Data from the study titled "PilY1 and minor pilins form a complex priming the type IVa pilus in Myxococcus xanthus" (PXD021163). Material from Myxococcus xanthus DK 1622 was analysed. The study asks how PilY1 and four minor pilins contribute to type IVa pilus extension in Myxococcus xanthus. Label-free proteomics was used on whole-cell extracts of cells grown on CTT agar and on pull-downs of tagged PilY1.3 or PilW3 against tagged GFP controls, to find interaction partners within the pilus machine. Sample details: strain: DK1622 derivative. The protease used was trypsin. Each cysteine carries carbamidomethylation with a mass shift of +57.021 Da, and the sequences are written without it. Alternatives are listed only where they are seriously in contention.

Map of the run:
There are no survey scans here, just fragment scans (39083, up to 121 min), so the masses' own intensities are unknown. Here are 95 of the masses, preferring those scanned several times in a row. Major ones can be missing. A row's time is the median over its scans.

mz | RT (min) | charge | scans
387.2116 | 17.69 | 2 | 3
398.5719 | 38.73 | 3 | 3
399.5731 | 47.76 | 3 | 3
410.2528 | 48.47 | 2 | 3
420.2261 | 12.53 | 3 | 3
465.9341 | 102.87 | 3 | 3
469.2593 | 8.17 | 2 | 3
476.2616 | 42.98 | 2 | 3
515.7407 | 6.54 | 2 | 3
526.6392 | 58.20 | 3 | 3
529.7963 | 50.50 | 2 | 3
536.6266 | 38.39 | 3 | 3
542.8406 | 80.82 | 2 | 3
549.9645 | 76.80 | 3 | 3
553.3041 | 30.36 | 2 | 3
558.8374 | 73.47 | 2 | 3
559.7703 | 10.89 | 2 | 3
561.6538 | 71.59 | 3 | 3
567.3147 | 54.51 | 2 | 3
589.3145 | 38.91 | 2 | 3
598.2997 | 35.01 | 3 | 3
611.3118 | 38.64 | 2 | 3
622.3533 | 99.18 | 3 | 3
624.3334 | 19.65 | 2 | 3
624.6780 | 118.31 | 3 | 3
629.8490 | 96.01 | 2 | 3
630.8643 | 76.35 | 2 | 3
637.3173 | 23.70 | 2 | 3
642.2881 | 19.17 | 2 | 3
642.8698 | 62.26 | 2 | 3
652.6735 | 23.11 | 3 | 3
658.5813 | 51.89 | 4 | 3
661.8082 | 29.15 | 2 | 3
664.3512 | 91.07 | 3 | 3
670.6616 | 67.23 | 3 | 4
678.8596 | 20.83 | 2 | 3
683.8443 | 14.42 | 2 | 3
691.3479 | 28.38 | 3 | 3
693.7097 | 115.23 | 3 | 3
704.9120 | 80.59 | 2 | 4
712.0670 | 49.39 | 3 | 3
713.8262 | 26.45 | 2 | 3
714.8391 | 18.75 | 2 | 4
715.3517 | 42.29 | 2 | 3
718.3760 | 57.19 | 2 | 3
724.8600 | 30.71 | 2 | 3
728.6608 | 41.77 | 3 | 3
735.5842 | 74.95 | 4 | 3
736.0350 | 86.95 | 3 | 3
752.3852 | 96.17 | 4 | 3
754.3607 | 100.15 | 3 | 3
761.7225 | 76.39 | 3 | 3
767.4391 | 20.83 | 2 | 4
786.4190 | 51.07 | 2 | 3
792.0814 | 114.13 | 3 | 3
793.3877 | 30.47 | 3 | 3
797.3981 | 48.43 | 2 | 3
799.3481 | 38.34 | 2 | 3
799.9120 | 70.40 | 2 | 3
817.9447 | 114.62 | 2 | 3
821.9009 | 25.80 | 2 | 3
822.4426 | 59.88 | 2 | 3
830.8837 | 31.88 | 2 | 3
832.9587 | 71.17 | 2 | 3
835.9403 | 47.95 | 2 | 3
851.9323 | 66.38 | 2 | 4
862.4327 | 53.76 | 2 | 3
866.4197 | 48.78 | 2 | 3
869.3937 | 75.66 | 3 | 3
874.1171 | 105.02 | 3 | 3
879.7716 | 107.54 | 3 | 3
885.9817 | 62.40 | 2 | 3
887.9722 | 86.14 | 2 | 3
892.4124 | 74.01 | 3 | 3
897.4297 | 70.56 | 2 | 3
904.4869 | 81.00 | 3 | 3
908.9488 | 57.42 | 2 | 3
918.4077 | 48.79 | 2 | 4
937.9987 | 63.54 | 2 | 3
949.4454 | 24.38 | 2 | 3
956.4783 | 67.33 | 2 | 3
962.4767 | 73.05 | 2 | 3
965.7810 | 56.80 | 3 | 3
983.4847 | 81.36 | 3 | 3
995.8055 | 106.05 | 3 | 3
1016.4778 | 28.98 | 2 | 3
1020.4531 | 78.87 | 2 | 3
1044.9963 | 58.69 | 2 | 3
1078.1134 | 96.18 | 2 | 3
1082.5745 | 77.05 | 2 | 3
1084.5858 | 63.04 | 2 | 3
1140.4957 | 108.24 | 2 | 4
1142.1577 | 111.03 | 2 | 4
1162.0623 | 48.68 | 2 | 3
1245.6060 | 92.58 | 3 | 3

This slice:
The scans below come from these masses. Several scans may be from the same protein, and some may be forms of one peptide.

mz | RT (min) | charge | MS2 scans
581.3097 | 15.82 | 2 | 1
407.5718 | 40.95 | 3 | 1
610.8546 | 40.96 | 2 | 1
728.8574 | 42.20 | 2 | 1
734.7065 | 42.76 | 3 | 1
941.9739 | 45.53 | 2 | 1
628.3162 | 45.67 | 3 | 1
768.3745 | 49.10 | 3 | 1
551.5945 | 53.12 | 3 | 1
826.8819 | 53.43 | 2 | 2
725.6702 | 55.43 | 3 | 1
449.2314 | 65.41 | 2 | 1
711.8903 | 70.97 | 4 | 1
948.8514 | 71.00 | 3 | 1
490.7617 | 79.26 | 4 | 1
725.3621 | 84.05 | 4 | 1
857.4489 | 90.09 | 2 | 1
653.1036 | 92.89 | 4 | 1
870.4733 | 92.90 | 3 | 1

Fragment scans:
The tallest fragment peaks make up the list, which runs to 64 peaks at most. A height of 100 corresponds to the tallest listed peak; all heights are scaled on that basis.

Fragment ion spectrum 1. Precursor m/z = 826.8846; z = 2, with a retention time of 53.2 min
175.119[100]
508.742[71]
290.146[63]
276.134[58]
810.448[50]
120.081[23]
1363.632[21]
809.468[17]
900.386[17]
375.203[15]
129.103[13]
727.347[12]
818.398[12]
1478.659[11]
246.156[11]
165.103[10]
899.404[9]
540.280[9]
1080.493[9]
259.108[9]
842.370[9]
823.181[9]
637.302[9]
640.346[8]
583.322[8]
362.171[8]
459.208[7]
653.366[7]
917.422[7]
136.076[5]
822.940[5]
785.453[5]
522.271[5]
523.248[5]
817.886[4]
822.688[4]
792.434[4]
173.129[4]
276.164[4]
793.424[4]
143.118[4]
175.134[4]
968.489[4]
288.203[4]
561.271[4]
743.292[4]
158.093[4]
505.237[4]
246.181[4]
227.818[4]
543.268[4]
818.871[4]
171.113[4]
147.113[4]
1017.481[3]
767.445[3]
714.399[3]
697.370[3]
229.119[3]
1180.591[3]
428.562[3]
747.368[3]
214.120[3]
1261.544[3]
First choice: FQVFDVPGSDRDDR
Conf.: 99%
Close rivals: none
Matched peaks:
175.12 → y1
508.74 → y9²⁺
290.15 → y2
276.13 → b2
120.08 → imm. F
1363.63 → b12
900.39 → y8-NH3
375.20 → b3
1478.66 → b13
899.40 → y8-H2O
259.11 → b2-NH3
637.30 → b5
362.17 → internal-VFD
459.21 → y8²⁺
522.27 → b4
817.89 → precursor-H2O²⁺
561.27 → y4
158.09 → y1-NH3
543.27 → y4-H2O
1261.54 → y11-NH3

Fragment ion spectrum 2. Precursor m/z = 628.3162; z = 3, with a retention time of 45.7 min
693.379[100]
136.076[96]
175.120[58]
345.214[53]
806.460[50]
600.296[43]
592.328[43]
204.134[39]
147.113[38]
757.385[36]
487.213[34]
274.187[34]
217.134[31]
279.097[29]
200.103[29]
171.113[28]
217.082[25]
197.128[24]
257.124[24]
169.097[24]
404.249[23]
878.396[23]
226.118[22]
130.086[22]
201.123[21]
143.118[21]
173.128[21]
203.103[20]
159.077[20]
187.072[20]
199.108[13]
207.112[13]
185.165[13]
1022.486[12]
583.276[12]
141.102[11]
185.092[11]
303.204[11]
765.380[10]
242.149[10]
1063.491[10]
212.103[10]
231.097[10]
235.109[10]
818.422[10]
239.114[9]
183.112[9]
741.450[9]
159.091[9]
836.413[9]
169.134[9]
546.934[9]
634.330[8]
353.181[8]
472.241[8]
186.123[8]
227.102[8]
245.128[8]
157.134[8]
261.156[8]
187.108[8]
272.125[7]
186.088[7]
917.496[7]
First choice: TEQQIYDAQITSTTVGK
Conf.: 99%
Close rivals: none
Matched peaks:
693.38 → y7
136.08 → imm. Y
806.46 → y8
600.30 → b5
592.33 → y6
204.13 → y2
147.11 → y1
487.21 → b4
279.10 → internal-YD
200.10 → internal-AQ
257.12 → internal-QQ
404.25 → y4
878.40 → b7
130.09 → y1-NH3
201.12 → internal-TV
173.13 → internal-TV-CO
203.10 → a2
159.08 → internal-DA-CO
187.07 → internal-DA
583.28 → b5-NH3
303.20 → y3
242.15 → internal-QI
231.10 → b2
183.11 → internal-TV-H2O
186.12 → y2-H2O
187.11 → y2-NH3
917.50 → y9-NH3

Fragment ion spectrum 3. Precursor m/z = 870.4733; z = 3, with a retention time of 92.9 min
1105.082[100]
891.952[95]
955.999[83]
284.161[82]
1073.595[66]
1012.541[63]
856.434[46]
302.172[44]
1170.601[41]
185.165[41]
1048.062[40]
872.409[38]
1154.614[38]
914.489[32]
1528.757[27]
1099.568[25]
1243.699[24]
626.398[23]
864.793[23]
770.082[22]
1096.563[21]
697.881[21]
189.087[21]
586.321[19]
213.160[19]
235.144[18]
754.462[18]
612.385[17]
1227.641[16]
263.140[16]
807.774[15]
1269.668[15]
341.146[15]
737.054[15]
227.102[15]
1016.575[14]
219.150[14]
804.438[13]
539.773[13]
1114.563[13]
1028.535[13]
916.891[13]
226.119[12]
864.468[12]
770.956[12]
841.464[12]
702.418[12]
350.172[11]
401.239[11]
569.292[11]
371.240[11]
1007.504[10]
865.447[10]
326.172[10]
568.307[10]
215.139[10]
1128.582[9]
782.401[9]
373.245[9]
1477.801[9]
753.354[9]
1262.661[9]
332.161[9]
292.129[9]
First choice: STLVNALKAGMEAYSRLPQGALYR
Conf.: 90%
Close rivals: none
Matched peaks:
1105.08 → y20²⁺
891.95 → y16²⁺
956.00 → y17²⁺
284.16 → b3-H2O
1012.54 → y18²⁺
856.43 → y15²⁺
302.17 → b3
185.17 → internal-LV-CO
1048.06 → y19²⁺
1154.61 → y21²⁺
864.79 → precursor-NH3³⁺
770.08 → y21³⁺
1096.56 → y20-NH3²⁺
697.88 → y12²⁺
189.09 → b2
586.32 → b6
213.16 → internal-LV
807.77 → y22³⁺
804.44 → y7
226.12 → internal-PQ
864.47 → precursor-H2O³⁺
401.24 → b4
569.29 → b6-NH3
568.31 → b6-H2O
215.14 → internal-TL
373.25 → a4
Likely co-fragmented peptide: VYSFGIGTNVSDVLLR (2+, m/z 870.47): b2 263.14, b3 350.17, y6 702.42, y9 1016.58, y10 1073.60, y12 1243.70, y14 1477.80

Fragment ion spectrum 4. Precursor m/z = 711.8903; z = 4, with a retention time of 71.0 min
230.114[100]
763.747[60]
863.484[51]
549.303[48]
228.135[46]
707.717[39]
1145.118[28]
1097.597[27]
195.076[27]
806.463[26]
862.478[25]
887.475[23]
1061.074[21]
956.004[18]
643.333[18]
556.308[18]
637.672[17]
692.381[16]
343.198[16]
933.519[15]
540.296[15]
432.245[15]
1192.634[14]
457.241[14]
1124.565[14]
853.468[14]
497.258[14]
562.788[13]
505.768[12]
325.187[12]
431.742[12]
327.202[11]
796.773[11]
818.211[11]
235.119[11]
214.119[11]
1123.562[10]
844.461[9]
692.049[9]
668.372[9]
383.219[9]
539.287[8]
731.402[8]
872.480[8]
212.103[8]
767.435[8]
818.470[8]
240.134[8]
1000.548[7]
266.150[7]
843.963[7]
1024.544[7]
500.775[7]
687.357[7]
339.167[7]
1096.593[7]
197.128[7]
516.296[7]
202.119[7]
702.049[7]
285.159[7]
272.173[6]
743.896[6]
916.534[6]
First choice: TQLNVPAPLHSTVLFEPHGPLVHANR
Conf.: 99%
Close rivals: none
Matched peaks:
230.11 → b2
763.75 → y21³⁺
863.48 → y8
549.30 → y10²⁺
228.14 → internal-LN
707.72 → y19³⁺
1145.12 → y21²⁺
1097.60 → y10
806.46 → y7
887.48 → y16²⁺
1061.07 → y19²⁺
956.00 → y17²⁺
556.31 → b5
637.67 → y17³⁺
692.38 → y6-NH3
343.20 → b3
432.25 → y8²⁺
457.24 → b4
497.26 → y4
325.19 → b3-H2O
327.20 → internal-LNV
796.77 → y22³⁺
235.12 → internal-PH
214.12 → internal-NV
844.46 → y15²⁺ isotope
539.29 → b5-NH3
731.40 → y20³⁺
872.48 → y24³⁺
212.10 → b2-H2O
1000.55 → y9
266.15 → internal-PAP
843.96 → y15²⁺
500.78 → y9²⁺
687.36 → y12²⁺
1096.59 → y20²⁺
197.13 → internal-VP
516.30 → internal-PAPLH
202.12 → a2
743.90 → y13²⁺
916.53 → b9-H2O

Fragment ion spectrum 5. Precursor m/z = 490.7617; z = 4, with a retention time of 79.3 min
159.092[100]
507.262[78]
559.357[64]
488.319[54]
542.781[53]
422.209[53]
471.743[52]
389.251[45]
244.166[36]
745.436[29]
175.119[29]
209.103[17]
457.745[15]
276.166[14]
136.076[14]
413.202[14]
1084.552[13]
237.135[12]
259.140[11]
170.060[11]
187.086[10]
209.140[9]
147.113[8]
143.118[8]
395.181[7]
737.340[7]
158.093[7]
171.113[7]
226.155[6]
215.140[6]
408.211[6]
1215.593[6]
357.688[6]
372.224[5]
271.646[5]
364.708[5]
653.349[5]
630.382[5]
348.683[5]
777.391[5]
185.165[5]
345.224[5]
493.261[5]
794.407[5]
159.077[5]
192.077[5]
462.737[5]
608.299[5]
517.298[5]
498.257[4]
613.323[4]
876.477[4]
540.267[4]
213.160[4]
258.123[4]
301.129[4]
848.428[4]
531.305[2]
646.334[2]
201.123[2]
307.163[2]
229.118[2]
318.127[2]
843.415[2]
First choice: HVAPHATEVAAMWAVLTR
Conf.: 99%
Close rivals: none
Matched peaks:
159.09 → imm. W
507.26 → b10²⁺
559.36 → y5
488.32 → y4
542.78 → b11²⁺
422.21 → b8²⁺
471.74 → b9²⁺
389.25 → y3
745.44 → y6
175.12 → y1
209.10 → internal-HA
276.17 → y2
413.20 → b8-H2O²⁺
1084.55 → b11
237.14 → b2
259.14 → y2-NH3
209.14 → a2
143.12 → internal-VA-CO
158.09 → y1-NH3
171.11 → internal-VA
215.14 → internal-LT
1215.59 → b12
357.69 → b7²⁺
372.22 → y3-NH3
271.65 → b5²⁺
364.71 → y6-NH3²⁺
348.68 → b7-H2O²⁺
777.39 → b15-H2O²⁺
185.17 → internal-VL-CO
462.74 → b9-H2O²⁺
608.30 → b12²⁺
498.26 → b10-H2O²⁺
613.32 → b6
876.48 → y7
213.16 → internal-VL
258.12 → internal-WA
201.12 → internal-EV-CO
307.16 → b6²⁺
229.12 → internal-EV
318.13 → internal-MW
843.42 → b8

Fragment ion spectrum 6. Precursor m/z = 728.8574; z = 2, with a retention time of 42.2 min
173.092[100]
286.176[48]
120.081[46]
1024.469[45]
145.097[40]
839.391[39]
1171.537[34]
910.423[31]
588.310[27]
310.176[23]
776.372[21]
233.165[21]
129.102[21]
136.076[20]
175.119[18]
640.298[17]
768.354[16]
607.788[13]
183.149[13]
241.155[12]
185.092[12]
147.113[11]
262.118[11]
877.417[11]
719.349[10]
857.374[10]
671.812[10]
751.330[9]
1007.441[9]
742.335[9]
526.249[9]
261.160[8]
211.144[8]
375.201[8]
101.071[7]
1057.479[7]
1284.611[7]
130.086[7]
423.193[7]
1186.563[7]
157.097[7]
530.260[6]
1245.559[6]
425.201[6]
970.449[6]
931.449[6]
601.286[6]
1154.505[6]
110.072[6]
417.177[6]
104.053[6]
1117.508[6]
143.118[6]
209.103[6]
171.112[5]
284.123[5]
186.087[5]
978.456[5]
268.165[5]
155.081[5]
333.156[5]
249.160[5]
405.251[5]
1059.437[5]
First choice: TALFNAAQNTDYK
Conf.: 99%
Close rivals: none
Matched peaks:
173.09 → b2
286.18 → b3
120.08 → imm. F
1024.47 → y9
145.10 → a2
839.39 → y7
1171.54 → y10
910.42 → y8
310.18 → y2
233.17 → internal-LF-CO
129.10 → y1-H2O
136.08 → imm. Y
640.30 → y5
768.35 → y6
147.11 → y1
262.12 → internal-FN
751.33 → y6-NH3
1007.44 → y9-NH3
526.25 → y4
261.16 → internal-LF
375.20 → internal-LFN
101.07 → imm. Q
1284.61 → y11
130.09 → y1-NH3
530.26 → b5-NH3
425.20 → y3
931.45 → b9
1154.51 → y10-NH3
186.09 → internal-NA
268.17 → b3-H2O
155.08 → b2-H2O
333.16 → internal-FNA
Likely co-fragmented peptide: LYQEHGEDSFTTGMGGEAVR (3+, m/z 728.66): y1 175.12, y6 588.31, y7 719.35, y8 776.37, b7 857.37, y9 877.42, b9 1059.44

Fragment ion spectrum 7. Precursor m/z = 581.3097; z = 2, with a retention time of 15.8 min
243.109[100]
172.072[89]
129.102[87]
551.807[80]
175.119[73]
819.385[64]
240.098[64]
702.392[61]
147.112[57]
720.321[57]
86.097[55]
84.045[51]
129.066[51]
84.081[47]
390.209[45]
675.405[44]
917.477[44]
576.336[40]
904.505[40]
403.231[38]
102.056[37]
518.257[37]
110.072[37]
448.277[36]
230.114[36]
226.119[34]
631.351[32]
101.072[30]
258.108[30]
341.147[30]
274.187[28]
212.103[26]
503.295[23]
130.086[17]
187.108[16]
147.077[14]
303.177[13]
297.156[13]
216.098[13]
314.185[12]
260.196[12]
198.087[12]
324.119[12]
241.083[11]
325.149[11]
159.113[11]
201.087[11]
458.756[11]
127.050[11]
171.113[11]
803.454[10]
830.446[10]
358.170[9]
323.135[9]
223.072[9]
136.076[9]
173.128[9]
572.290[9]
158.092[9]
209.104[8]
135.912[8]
First choice: EQTQVQSTLK
Conf.: 99%
Close rivals: none
Matched peaks:
129.10 → y1-H2O
240.10 → b2-H2O
147.11 → y1
86.10 → imm. L/I
84.05 → imm. E-H2O
84.08 → imm. K-NH3
675.41 → y6
576.34 → y5
904.51 → y8
102.06 → a1
448.28 → y4
230.11 → a2
101.07 → imm. Q
258.11 → b2
341.15 → b3-H2O
130.09 → y1-NH3
260.20 → y2
241.08 → b2-NH3
803.45 → y7
358.17 → internal-QTQ

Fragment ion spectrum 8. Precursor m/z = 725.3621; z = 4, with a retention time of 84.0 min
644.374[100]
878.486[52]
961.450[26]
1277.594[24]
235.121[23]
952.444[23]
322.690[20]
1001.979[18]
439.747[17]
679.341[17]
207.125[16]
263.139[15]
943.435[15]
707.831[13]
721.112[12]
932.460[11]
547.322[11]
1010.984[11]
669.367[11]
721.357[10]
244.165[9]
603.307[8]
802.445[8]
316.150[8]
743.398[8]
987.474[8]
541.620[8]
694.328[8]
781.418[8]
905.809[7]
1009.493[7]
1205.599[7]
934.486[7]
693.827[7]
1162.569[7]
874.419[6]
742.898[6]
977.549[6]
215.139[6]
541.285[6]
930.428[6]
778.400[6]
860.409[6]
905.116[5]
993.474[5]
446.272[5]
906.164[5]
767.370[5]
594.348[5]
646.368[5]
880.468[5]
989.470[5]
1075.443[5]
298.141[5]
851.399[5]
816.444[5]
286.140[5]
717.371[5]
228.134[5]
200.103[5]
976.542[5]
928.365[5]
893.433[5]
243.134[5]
First choice: NAAQYLRDVMDHFGTTTVPHPTGTIR
Conf.: 99%
Close rivals: none
Matched peaks:
644.37 → y6
878.49 → y8
961.45 → b17²⁺
1277.59 → b11
235.12 → internal-PH
952.44 → b17-H2O²⁺
322.69 → y6²⁺
1001.98 → b18-H2O²⁺
439.75 → y8²⁺
207.13 → internal-PH-CO
707.83 → b12²⁺
721.11 → precursor-NH3⁴⁺
932.46 → b8
547.32 → y5
1010.98 → b18²⁺
669.37 → y13²⁺
721.36 → precursor-NH3⁴⁺ isotope
743.40 → y14²⁺ isotope
541.62 → y15³⁺ isotope
1162.57 → b10
742.90 → y14²⁺
977.55 → y9
215.14 → internal-TI
541.29 → y15³⁺
860.41 → b15²⁺
905.12 → y24³⁺
446.27 → y4
851.40 → b15-H2O²⁺
200.10 → internal-AQ

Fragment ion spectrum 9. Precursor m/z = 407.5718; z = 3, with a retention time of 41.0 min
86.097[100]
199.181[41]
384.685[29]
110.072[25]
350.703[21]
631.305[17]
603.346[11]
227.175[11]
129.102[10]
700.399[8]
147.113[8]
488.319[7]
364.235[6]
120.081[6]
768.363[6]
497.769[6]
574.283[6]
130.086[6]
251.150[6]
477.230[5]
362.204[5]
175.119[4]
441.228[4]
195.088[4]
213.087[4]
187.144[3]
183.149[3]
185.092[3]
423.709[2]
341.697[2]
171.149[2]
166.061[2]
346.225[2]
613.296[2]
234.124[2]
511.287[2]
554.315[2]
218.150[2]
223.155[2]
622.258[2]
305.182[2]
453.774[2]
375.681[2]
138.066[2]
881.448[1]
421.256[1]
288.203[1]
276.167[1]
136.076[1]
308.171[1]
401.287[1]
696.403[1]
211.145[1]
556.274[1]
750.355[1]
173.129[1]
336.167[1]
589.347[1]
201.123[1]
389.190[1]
First choice: LILLHGPN(+0.98)GSAK
Conf.: 99%
Close rivals: none
Matched peaks:
86.10 → imm. L/I
199.18 → a2
384.69 → y8²⁺
110.07 → imm. H
631.31 → y7
227.18 → b2
129.10 → y1-H2O
147.11 → y1
364.24 → internal-LLH
768.36 → y8
497.77 → y10²⁺
574.28 → y6
130.09 → y1-NH3
251.15 → internal-LH
477.23 → y5
362.20 → y4
441.23 → y9²⁺
195.09 → internal-HG
213.09 → internal-PN(+0.98)
185.09 → internal-PN(+0.98)-CO
613.30 → y7-H2O
554.32 → y11²⁺
218.15 → y2
223.16 → internal-LH-CO
305.18 → y3
375.68 → y8-H2O²⁺
881.45 → y9
421.26 → internal-LLHG
308.17 → internal-LHG
556.27 → y6-H2O
750.36 → y8-H2O
201.12 → y2-NH3

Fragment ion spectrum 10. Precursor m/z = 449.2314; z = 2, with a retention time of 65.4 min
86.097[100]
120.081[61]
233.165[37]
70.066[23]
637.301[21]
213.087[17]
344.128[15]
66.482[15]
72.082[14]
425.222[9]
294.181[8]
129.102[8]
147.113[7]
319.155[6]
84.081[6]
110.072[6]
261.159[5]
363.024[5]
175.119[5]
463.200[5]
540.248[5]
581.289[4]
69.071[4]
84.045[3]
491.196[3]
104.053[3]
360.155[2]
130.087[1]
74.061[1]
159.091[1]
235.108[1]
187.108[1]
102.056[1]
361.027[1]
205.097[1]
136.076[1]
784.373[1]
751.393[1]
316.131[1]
First choice: IFPDMFK
Conf.: 99%
Close rivals: none
Matched peaks:
86.10 → imm. L/I
120.08 → imm. F
233.17 → a2
70.07 → imm. P
637.30 → y5
213.09 → internal-PD
344.13 → internal-PDM
425.22 → y3
294.18 → y2
129.10 → y1-H2O
147.11 → y1
319.16 → y5²⁺
84.08 → imm. K-NH3
261.16 → b2
540.25 → y4
491.20 → internal-FPDM
104.05 → imm. M
360.16 → internal-FPD
130.09 → y1-NH3
784.37 → y6

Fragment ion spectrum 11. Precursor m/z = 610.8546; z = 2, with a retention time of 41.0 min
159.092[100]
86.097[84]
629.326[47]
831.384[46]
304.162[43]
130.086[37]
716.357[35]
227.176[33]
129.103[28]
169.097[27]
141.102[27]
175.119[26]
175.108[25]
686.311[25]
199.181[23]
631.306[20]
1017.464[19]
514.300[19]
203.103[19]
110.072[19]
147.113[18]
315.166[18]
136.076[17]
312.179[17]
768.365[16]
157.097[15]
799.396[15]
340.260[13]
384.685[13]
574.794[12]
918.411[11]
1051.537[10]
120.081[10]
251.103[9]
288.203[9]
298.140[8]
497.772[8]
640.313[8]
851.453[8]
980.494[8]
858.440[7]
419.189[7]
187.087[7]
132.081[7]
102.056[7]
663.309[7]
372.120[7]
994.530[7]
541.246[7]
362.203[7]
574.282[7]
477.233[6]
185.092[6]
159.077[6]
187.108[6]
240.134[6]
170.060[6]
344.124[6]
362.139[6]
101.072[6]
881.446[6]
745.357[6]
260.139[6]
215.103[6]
The same neutral mass as scan 9, in a different charge state and at about the same time. Recurring here: that scan's y4, y5, y6, y7, y8, y8²⁺, y9 and y10²⁺.
First choice: LILLHGPN(+0.98)GSAK
Conf.: 98%
Close rivals: none
Matched peaks:
86.10 → imm. L/I
130.09 → y1-NH3
227.18 → b2
129.10 → y1-H2O
199.18 → a2
631.31 → y7
110.07 → imm. H
147.11 → y1
768.37 → y8
340.26 → b3
384.69 → y8²⁺
497.77 → y10²⁺
994.53 → y10
362.20 → y4
574.28 → y6
477.23 → y5
881.45 → y9

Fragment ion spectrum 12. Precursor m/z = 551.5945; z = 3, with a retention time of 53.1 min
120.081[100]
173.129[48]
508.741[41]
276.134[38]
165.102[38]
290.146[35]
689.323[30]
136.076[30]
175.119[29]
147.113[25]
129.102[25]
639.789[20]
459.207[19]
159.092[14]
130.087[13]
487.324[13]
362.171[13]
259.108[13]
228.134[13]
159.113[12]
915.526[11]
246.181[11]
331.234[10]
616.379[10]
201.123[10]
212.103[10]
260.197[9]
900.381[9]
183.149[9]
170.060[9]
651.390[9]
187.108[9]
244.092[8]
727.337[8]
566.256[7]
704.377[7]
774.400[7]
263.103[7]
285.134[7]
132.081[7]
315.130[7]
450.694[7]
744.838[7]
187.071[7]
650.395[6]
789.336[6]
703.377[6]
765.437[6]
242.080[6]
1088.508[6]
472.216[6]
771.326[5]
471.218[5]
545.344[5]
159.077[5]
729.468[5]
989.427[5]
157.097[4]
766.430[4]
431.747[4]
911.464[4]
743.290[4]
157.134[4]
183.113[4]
The same neutral mass as scan 1, in a different charge state and at about the same time. Shared peaks include that scan's b2, y1, y2, y8²⁺ and y9²⁺.
First choice: FQVFDVPGSDRDDR
Conf.: 99%
Close rivals: none
Matched peaks:
120.08 → imm. F
508.74 → y9²⁺
276.13 → b2
290.15 → y2
689.32 → y12²⁺
175.12 → y1
639.79 → y11²⁺
459.21 → y8²⁺
362.17 → internal-VFD
259.11 → b2-NH3
228.13 → internal-QV
900.38 → y8-NH3
566.26 → y10²⁺
263.10 → internal-FD
450.69 → y8-NH3²⁺
744.84 → y13-NH3²⁺

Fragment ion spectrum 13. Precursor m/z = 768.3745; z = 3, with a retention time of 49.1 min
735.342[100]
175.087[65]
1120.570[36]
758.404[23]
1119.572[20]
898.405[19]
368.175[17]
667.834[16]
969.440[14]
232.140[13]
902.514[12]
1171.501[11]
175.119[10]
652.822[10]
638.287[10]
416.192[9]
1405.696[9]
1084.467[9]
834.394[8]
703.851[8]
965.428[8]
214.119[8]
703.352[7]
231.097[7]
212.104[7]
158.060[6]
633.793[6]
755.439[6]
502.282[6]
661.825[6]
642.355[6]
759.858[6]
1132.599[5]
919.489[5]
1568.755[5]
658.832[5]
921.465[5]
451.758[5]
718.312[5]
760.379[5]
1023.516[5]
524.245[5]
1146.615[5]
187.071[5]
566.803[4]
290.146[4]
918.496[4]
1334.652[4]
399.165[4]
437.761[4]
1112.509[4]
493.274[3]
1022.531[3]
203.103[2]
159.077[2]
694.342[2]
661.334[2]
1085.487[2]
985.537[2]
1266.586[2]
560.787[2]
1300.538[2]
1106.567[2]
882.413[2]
First choice: KLREDLFTESDAYPNYEGR
Conf.: 90%
Close rivals: none
Matched peaks:
735.34 → y6
898.41 → y7
368.18 → y6²⁺
667.83 → b11²⁺
969.44 → y8
232.14 → y2
902.51 → b7
1171.50 → y10
175.12 → y1
638.29 → y5
1405.70 → b12
1084.47 → y9
703.85 → b12²⁺ isotope
703.35 → b12²⁺
231.10 → internal-TE
212.10 → internal-PN
755.44 → b6
502.28 → b8²⁺
642.36 → b5
1132.60 → b9
1568.76 → b13
658.83 → b11-H2O²⁺
451.76 → b7²⁺
718.31 → y6-NH3
524.25 → y4
187.07 → internal-DA
566.80 → b9²⁺
1334.65 → b11
493.27 → b8-H2O²⁺
203.10 → internal-TE-CO
159.08 → internal-DA-CO
694.34 → b12-H2O²⁺
985.54 → b8-H2O
1300.54 → y11

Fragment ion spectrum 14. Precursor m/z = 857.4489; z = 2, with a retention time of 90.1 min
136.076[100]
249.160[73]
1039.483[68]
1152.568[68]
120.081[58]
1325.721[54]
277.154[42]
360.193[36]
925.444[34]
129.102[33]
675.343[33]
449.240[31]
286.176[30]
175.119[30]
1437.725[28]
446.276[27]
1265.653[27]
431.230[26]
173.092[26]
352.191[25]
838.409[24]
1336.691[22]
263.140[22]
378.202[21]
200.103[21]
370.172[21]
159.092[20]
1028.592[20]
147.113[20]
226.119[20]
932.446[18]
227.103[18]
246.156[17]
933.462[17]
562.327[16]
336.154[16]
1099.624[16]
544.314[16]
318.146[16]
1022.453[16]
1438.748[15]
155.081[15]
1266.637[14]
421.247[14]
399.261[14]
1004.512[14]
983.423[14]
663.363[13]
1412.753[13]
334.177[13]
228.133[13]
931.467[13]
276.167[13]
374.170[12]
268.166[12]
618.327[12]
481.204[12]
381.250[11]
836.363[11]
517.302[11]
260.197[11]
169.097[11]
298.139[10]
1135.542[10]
First choice: IYTALLNSYGGDWLK
Conf.: 99%
Close rivals: none
Matched peaks:
136.08 → imm. Y
249.16 → a2
1039.48 → y9
1152.57 → y10
277.15 → b2
360.19 → b3-H2O
925.44 → y8
129.10 → y1-H2O
675.34 → y6
449.24 → b4
286.18 → internal-TAL
1437.73 → y13
446.28 → y3
1265.65 → y11
431.23 → b4-H2O
173.09 → internal-TA
838.41 → y7
1336.69 → y12
378.20 → b3
159.09 → imm. W
147.11 → y1
562.33 → b5
336.15 → internal-YTA
544.31 → b5-H2O
318.15 → internal-YTA-H2O
1022.45 → y9-NH3
155.08 → internal-TA-H2O
421.25 → a4
399.26 → internal-TALL
228.13 → internal-LN
268.17 → internal-TAL-H2O
618.33 → y5
260.20 → y2
1135.54 → y10-NH3

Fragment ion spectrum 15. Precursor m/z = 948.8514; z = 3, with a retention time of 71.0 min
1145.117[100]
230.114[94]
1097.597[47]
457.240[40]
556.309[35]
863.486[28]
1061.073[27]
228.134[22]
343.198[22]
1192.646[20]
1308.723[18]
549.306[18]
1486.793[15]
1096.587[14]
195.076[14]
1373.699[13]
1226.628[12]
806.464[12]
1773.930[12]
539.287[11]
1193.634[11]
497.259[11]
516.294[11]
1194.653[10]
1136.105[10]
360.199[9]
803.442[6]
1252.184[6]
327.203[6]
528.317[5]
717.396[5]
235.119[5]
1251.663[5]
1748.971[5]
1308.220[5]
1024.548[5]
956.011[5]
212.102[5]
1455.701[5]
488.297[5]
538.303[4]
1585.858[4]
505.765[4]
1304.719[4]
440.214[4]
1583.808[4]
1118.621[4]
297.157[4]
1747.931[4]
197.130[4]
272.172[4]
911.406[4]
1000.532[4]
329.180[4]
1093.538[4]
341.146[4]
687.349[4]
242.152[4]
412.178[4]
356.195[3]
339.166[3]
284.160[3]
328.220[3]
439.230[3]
Same neutral mass as scan 4, in a different charge state and at about the same time. Shared peaks include that scan's y7, y8, y10, y10²⁺, y17²⁺, y19²⁺, y20²⁺ and y21²⁺.
First choice: TQLNVPAPLHSTVLFEPHGPLVHANR
Conf.: 99%
Close rivals: none
Matched peaks:
1145.12 → y21²⁺
230.11 → b2
1097.60 → y10
457.24 → b4
556.31 → b5
863.49 → y8
1061.07 → y19²⁺
228.13 → internal-LN
343.20 → b3
549.31 → y10²⁺
1486.79 → y13
1096.59 → y20²⁺
1373.70 → y12
1226.63 → y11
806.46 → y7
1773.93 → y16
539.29 → b5-NH3
497.26 → y4
516.29 → internal-PAPLH
1194.65 → y22²⁺
1136.11 → y21-H2O²⁺
360.20 → y3
803.44 → b8-H2O
327.20 → internal-LNV
528.32 → a5
235.12 → internal-PH
1251.66 → y23²⁺
1308.22 → y24²⁺
956.01 → y17²⁺
212.10 → b2-H2O
538.30 → b5-H2O
1585.86 → y14
440.21 → b4-NH3
1747.93 → b16
197.13 → internal-VP
242.15 → internal-QL
356.20 → internal-QLN
439.23 → b4-H2O

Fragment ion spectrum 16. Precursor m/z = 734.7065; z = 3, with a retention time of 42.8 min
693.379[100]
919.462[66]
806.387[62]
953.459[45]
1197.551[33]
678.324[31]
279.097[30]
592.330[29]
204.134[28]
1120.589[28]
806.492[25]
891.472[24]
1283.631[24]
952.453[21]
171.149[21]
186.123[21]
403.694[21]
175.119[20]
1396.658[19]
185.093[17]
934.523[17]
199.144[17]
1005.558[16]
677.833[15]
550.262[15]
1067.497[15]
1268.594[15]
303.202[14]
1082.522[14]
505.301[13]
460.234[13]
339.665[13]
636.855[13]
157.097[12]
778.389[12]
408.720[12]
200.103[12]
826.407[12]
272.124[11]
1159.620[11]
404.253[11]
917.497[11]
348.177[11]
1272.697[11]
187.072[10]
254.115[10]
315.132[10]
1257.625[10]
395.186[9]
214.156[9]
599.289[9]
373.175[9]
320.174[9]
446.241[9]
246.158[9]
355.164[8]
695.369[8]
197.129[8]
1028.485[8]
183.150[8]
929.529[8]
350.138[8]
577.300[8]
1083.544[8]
Against scan 2, the neutral mass is about 319.17 Da heavier. Shared peaks include that scan's y2, y3, y4, y6 and y7. Shifted by that mass: that scan's b2 to 550.26 (b4 here), b4 to 806.39 (b6 here), b5 to 919.46 (b7 here), b7 to 1197.55 (b9 here).
First choice: YRTEQQIYDAQITSTTVGK
Conf.: 99%
Close rivals: none
Matched peaks:
693.38 → y7
919.46 → b7
806.39 → b6
1197.55 → b9
678.32 → b5
279.10 → internal-YD
592.33 → y6
204.13 → y2
1120.59 → y11
891.47 → a7
1283.63 → y12
186.12 → y2-H2O
403.69 → b6²⁺
1396.66 → b11
934.52 → y9
1005.56 → y10
550.26 → b4
1268.59 → b10
303.20 → y3
1082.52 → b8
505.30 → y5
460.23 → b7²⁺
339.67 → b5²⁺
157.10 → internal-VG
778.39 → a6
200.10 → internal-AQ
404.25 → y4
917.50 → y9-NH3
187.07 → internal-DA
315.13 → internal-DAQ
395.19 → b6-NH3²⁺
599.29 → b9²⁺
320.17 → b2
1028.49 → b18²⁺
350.14 → internal-YDA

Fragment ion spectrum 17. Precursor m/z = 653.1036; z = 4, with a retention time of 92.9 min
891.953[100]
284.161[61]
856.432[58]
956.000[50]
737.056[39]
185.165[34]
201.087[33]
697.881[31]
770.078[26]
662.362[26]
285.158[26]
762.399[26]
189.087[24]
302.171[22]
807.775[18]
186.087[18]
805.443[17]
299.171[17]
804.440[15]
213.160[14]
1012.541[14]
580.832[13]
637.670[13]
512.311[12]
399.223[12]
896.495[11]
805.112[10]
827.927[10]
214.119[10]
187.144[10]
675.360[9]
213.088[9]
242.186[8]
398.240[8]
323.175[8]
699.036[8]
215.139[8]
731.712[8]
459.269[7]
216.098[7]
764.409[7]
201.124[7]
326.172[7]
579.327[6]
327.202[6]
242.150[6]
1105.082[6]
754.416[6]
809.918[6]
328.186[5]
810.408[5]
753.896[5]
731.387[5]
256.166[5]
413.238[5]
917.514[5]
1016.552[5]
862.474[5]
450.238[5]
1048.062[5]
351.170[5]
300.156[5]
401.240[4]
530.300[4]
The same neutral mass as scan 3, at another charge and at about the same time. The peaks in common include scan 3's y15²⁺, y16²⁺, y17²⁺, y18²⁺, y19²⁺, y20²⁺, y21³⁺ and y22³⁺.
First choice: STLVNALKAGMEAYSRLPQGALYR
Conf.: 99%
Close rivals: none
Matched peaks:
891.95 → y16²⁺
284.16 → b3-H2O
856.43 → y15²⁺
956.00 → y17²⁺
737.06 → y20³⁺
185.17 → internal-LV-CO
201.09 → internal-EA
697.88 → y12²⁺
770.08 → y21³⁺
662.36 → y11²⁺
285.16 → internal-VNA
762.40 → y13²⁺
189.09 → b2
302.17 → b3
807.78 → y22³⁺
186.09 → internal-NA
299.17 → internal-NAL
804.44 → y7
213.16 → internal-LV
1012.54 → y18²⁺
580.83 → y10²⁺
637.67 → y17³⁺
827.93 → y14²⁺
214.12 → internal-VN
187.14 → internal-TL-CO
675.36 → y18³⁺
242.19 → internal-LK
398.24 → internal-LVNA
699.04 → y19³⁺
215.14 → internal-TL
459.27 → y8²⁺
579.33 → y5
327.20 → internal-LVN
242.15 → internal-GAL
1105.08 → y20²⁺
753.90 → y13-NH3²⁺
917.51 → y8
1048.06 → y19²⁺
401.24 → b4

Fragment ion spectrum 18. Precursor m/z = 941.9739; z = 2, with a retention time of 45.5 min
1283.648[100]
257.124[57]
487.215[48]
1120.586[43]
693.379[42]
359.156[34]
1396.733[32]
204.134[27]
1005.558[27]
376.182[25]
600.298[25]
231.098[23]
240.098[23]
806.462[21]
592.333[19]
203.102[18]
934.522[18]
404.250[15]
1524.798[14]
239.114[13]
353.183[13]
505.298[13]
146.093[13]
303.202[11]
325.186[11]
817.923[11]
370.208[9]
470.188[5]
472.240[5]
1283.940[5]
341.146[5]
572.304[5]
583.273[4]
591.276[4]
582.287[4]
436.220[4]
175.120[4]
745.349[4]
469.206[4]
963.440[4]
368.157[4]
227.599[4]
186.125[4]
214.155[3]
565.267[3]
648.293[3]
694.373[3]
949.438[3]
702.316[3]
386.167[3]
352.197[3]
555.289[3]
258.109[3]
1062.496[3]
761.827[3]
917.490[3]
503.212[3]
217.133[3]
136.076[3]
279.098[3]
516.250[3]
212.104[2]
The same neutral mass as scan 2, at another charge and at about the same time. Recurring here: scan 2's b4, b5, y2, y3, y4, y6, y7 and y8.
First choice: TEQQIYDAQITSTTVGK
Conf.: 99%
Close rivals: none
Matched peaks:
1283.65 → y12
257.12 → internal-QQ
487.22 → b4
1120.59 → y11
693.38 → y7
359.16 → b3
1396.73 → y13
204.13 → y2
1005.56 → y10
600.30 → b5
231.10 → b2
240.10 → internal-EQ-H2O
806.46 → y8
592.33 → y6
203.10 → a2
934.52 → y9
404.25 → y4
1524.80 → y14
505.30 → y5
303.20 → y3
817.92 → y15-H2O²⁺
370.21 → internal-QQI
470.19 → b4-NH3
341.15 → b3-H2O
572.30 → a5
583.27 → b5-NH3
582.29 → b5-H2O
745.35 → b6-H2O
469.21 → b4-H2O
368.16 → internal-EQQ-H2O
186.13 → y2-H2O
386.17 → internal-EQQ
258.11 → internal-EQ
917.49 → y9-NH3
136.08 → imm. Y
279.10 → internal-YD

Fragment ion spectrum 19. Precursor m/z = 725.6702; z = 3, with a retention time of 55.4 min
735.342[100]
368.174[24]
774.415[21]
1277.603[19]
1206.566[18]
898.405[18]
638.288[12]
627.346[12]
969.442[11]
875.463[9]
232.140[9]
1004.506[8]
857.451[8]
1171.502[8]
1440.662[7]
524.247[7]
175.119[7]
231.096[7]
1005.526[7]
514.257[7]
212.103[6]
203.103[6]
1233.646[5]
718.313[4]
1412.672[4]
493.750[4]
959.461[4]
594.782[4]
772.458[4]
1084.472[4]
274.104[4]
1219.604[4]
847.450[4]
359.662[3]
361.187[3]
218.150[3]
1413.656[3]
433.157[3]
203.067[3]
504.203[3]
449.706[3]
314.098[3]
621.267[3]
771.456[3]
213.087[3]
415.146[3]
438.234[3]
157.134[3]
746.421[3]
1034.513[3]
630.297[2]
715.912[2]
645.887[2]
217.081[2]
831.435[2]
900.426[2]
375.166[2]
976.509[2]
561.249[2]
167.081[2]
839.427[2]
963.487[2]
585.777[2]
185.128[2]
Against scan 13, the neutral mass is about 128.11 Da lighter. Shared peaks include scan 13's y4, y5, y6, y6²⁺, y7, y8, y9 and y10. Shifted by that mass, divided by the ion's charge: that scan's b7 to 774.42 (b6 here), b8²⁺ to 438.23 (b7²⁺ here), b9 to 1004.51 (b8 here), b12 to 1277.60 (b11 here), b13 to 1440.66 (b12 here).
First choice: LREDLFTESDAYPNYEGR
Conf.: 99%
Close rivals: none
Matched peaks:
735.34 → y6
368.17 → y6²⁺
774.42 → b6
1277.60 → b11
1206.57 → b10
898.41 → y7
638.29 → y5
627.35 → b5
969.44 → y8
875.46 → b7
232.14 → y2
1004.51 → b8
857.45 → b7-H2O
1171.50 → y10
1440.66 → b12
524.25 → y4
175.12 → y1
231.10 → internal-TE
514.26 → b4
212.10 → internal-PN
203.10 → internal-TE-CO
718.31 → y6-NH3
1412.67 → a12
493.75 → b8-H2O²⁺
594.78 → b10-H2O²⁺
1084.47 → y9
274.10 → internal-SDA
359.66 → y6-NH3²⁺
361.19 → y3
433.16 → internal-TESD
203.07 → internal-SD
449.71 → y7²⁺
621.27 → y5-NH3
213.09 → internal-TE-H2O
438.23 → b7²⁺
746.42 → a6
630.30 → b11-H2O²⁺
217.08 → internal-ES
375.17 → internal-YPN
976.51 → a8

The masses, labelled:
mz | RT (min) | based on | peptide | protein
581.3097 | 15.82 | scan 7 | EQTQVQSTLK | PrkA AAA domain-containing protein (Q1D548)
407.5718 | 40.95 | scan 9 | LILLHGPN(+0.98)GSAK | PrkA AAA domain-containing protein (Q1D548)
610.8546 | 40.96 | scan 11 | LILLHGPN(+0.98)GSAK | PrkA AAA domain-containing protein (Q1D548)
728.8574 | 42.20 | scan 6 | TALFNAAQNTDYK | PrkA AAA domain-containing protein (Q1D548)
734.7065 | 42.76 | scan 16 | YRTEQQIYDAQITSTTVGK | PrkA AAA domain-containing protein (Q1D548)
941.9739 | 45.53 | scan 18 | TEQQIYDAQITSTTVGK | PrkA AAA domain-containing protein (Q1D548)
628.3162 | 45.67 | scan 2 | TEQQIYDAQITSTTVGK | PrkA AAA domain-containing protein (Q1D548)
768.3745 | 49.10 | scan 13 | KLREDLFTESDAYPNYEGR | PrkA AAA domain-containing protein (Q1D548)
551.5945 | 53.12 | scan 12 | FQVFDVPGSDRDDR | PrkA AAA domain-containing protein (Q1D548)
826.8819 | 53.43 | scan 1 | FQVFDVPGSDRDDR | PrkA AAA domain-containing protein (Q1D548)
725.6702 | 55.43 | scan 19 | LREDLFTESDAYPNYEGR | PrkA AAA domain-containing protein (Q1D548)
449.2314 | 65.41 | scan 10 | IFPDMFK | PrkA AAA domain-containing protein (Q1D548)
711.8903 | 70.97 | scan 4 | TQLNVPAPLHSTVLFEPHGPLVHANR | PrkA AAA domain-containing protein (Q1D548)
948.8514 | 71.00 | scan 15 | TQLNVPAPLHSTVLFEPHGPLVHANR | PrkA AAA domain-containing protein (Q1D548)
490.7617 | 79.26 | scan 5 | HVAPHATEVAAMWAVLTR | PrkA AAA domain-containing protein (Q1D548)
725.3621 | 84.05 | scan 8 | NAAQYLRDVMDHFGTTTVPHPTGTIR | PrkA AAA domain-containing protein (Q1D548)
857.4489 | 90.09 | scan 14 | IYTALLNSYGGDWLK | PrkA AAA domain-containing protein (Q1D548)
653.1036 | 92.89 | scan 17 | STLVNALKAGMEAYSRLPQGALYR | PrkA AAA domain-containing protein (Q1D548)
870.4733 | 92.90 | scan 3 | STLVNALKAGMEAYSRLPQGALYR | PrkA AAA domain-containing protein (Q1D548)

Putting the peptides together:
- Scans 1, 2, 3, 4, 5, 6, 7, 8, 9, 10, 11, 12, 13, 14, 15, 16, 17, 18 and 19: 14 peptides of PrkA AAA domain-containing protein (MXAN_4046, Q1D548). These scans cover residues 44-69, 71-84, 111-146, 246-260, 301-326, 403-439, 487-505, 515-527, 671-677 and 713-722 of its 748 residues.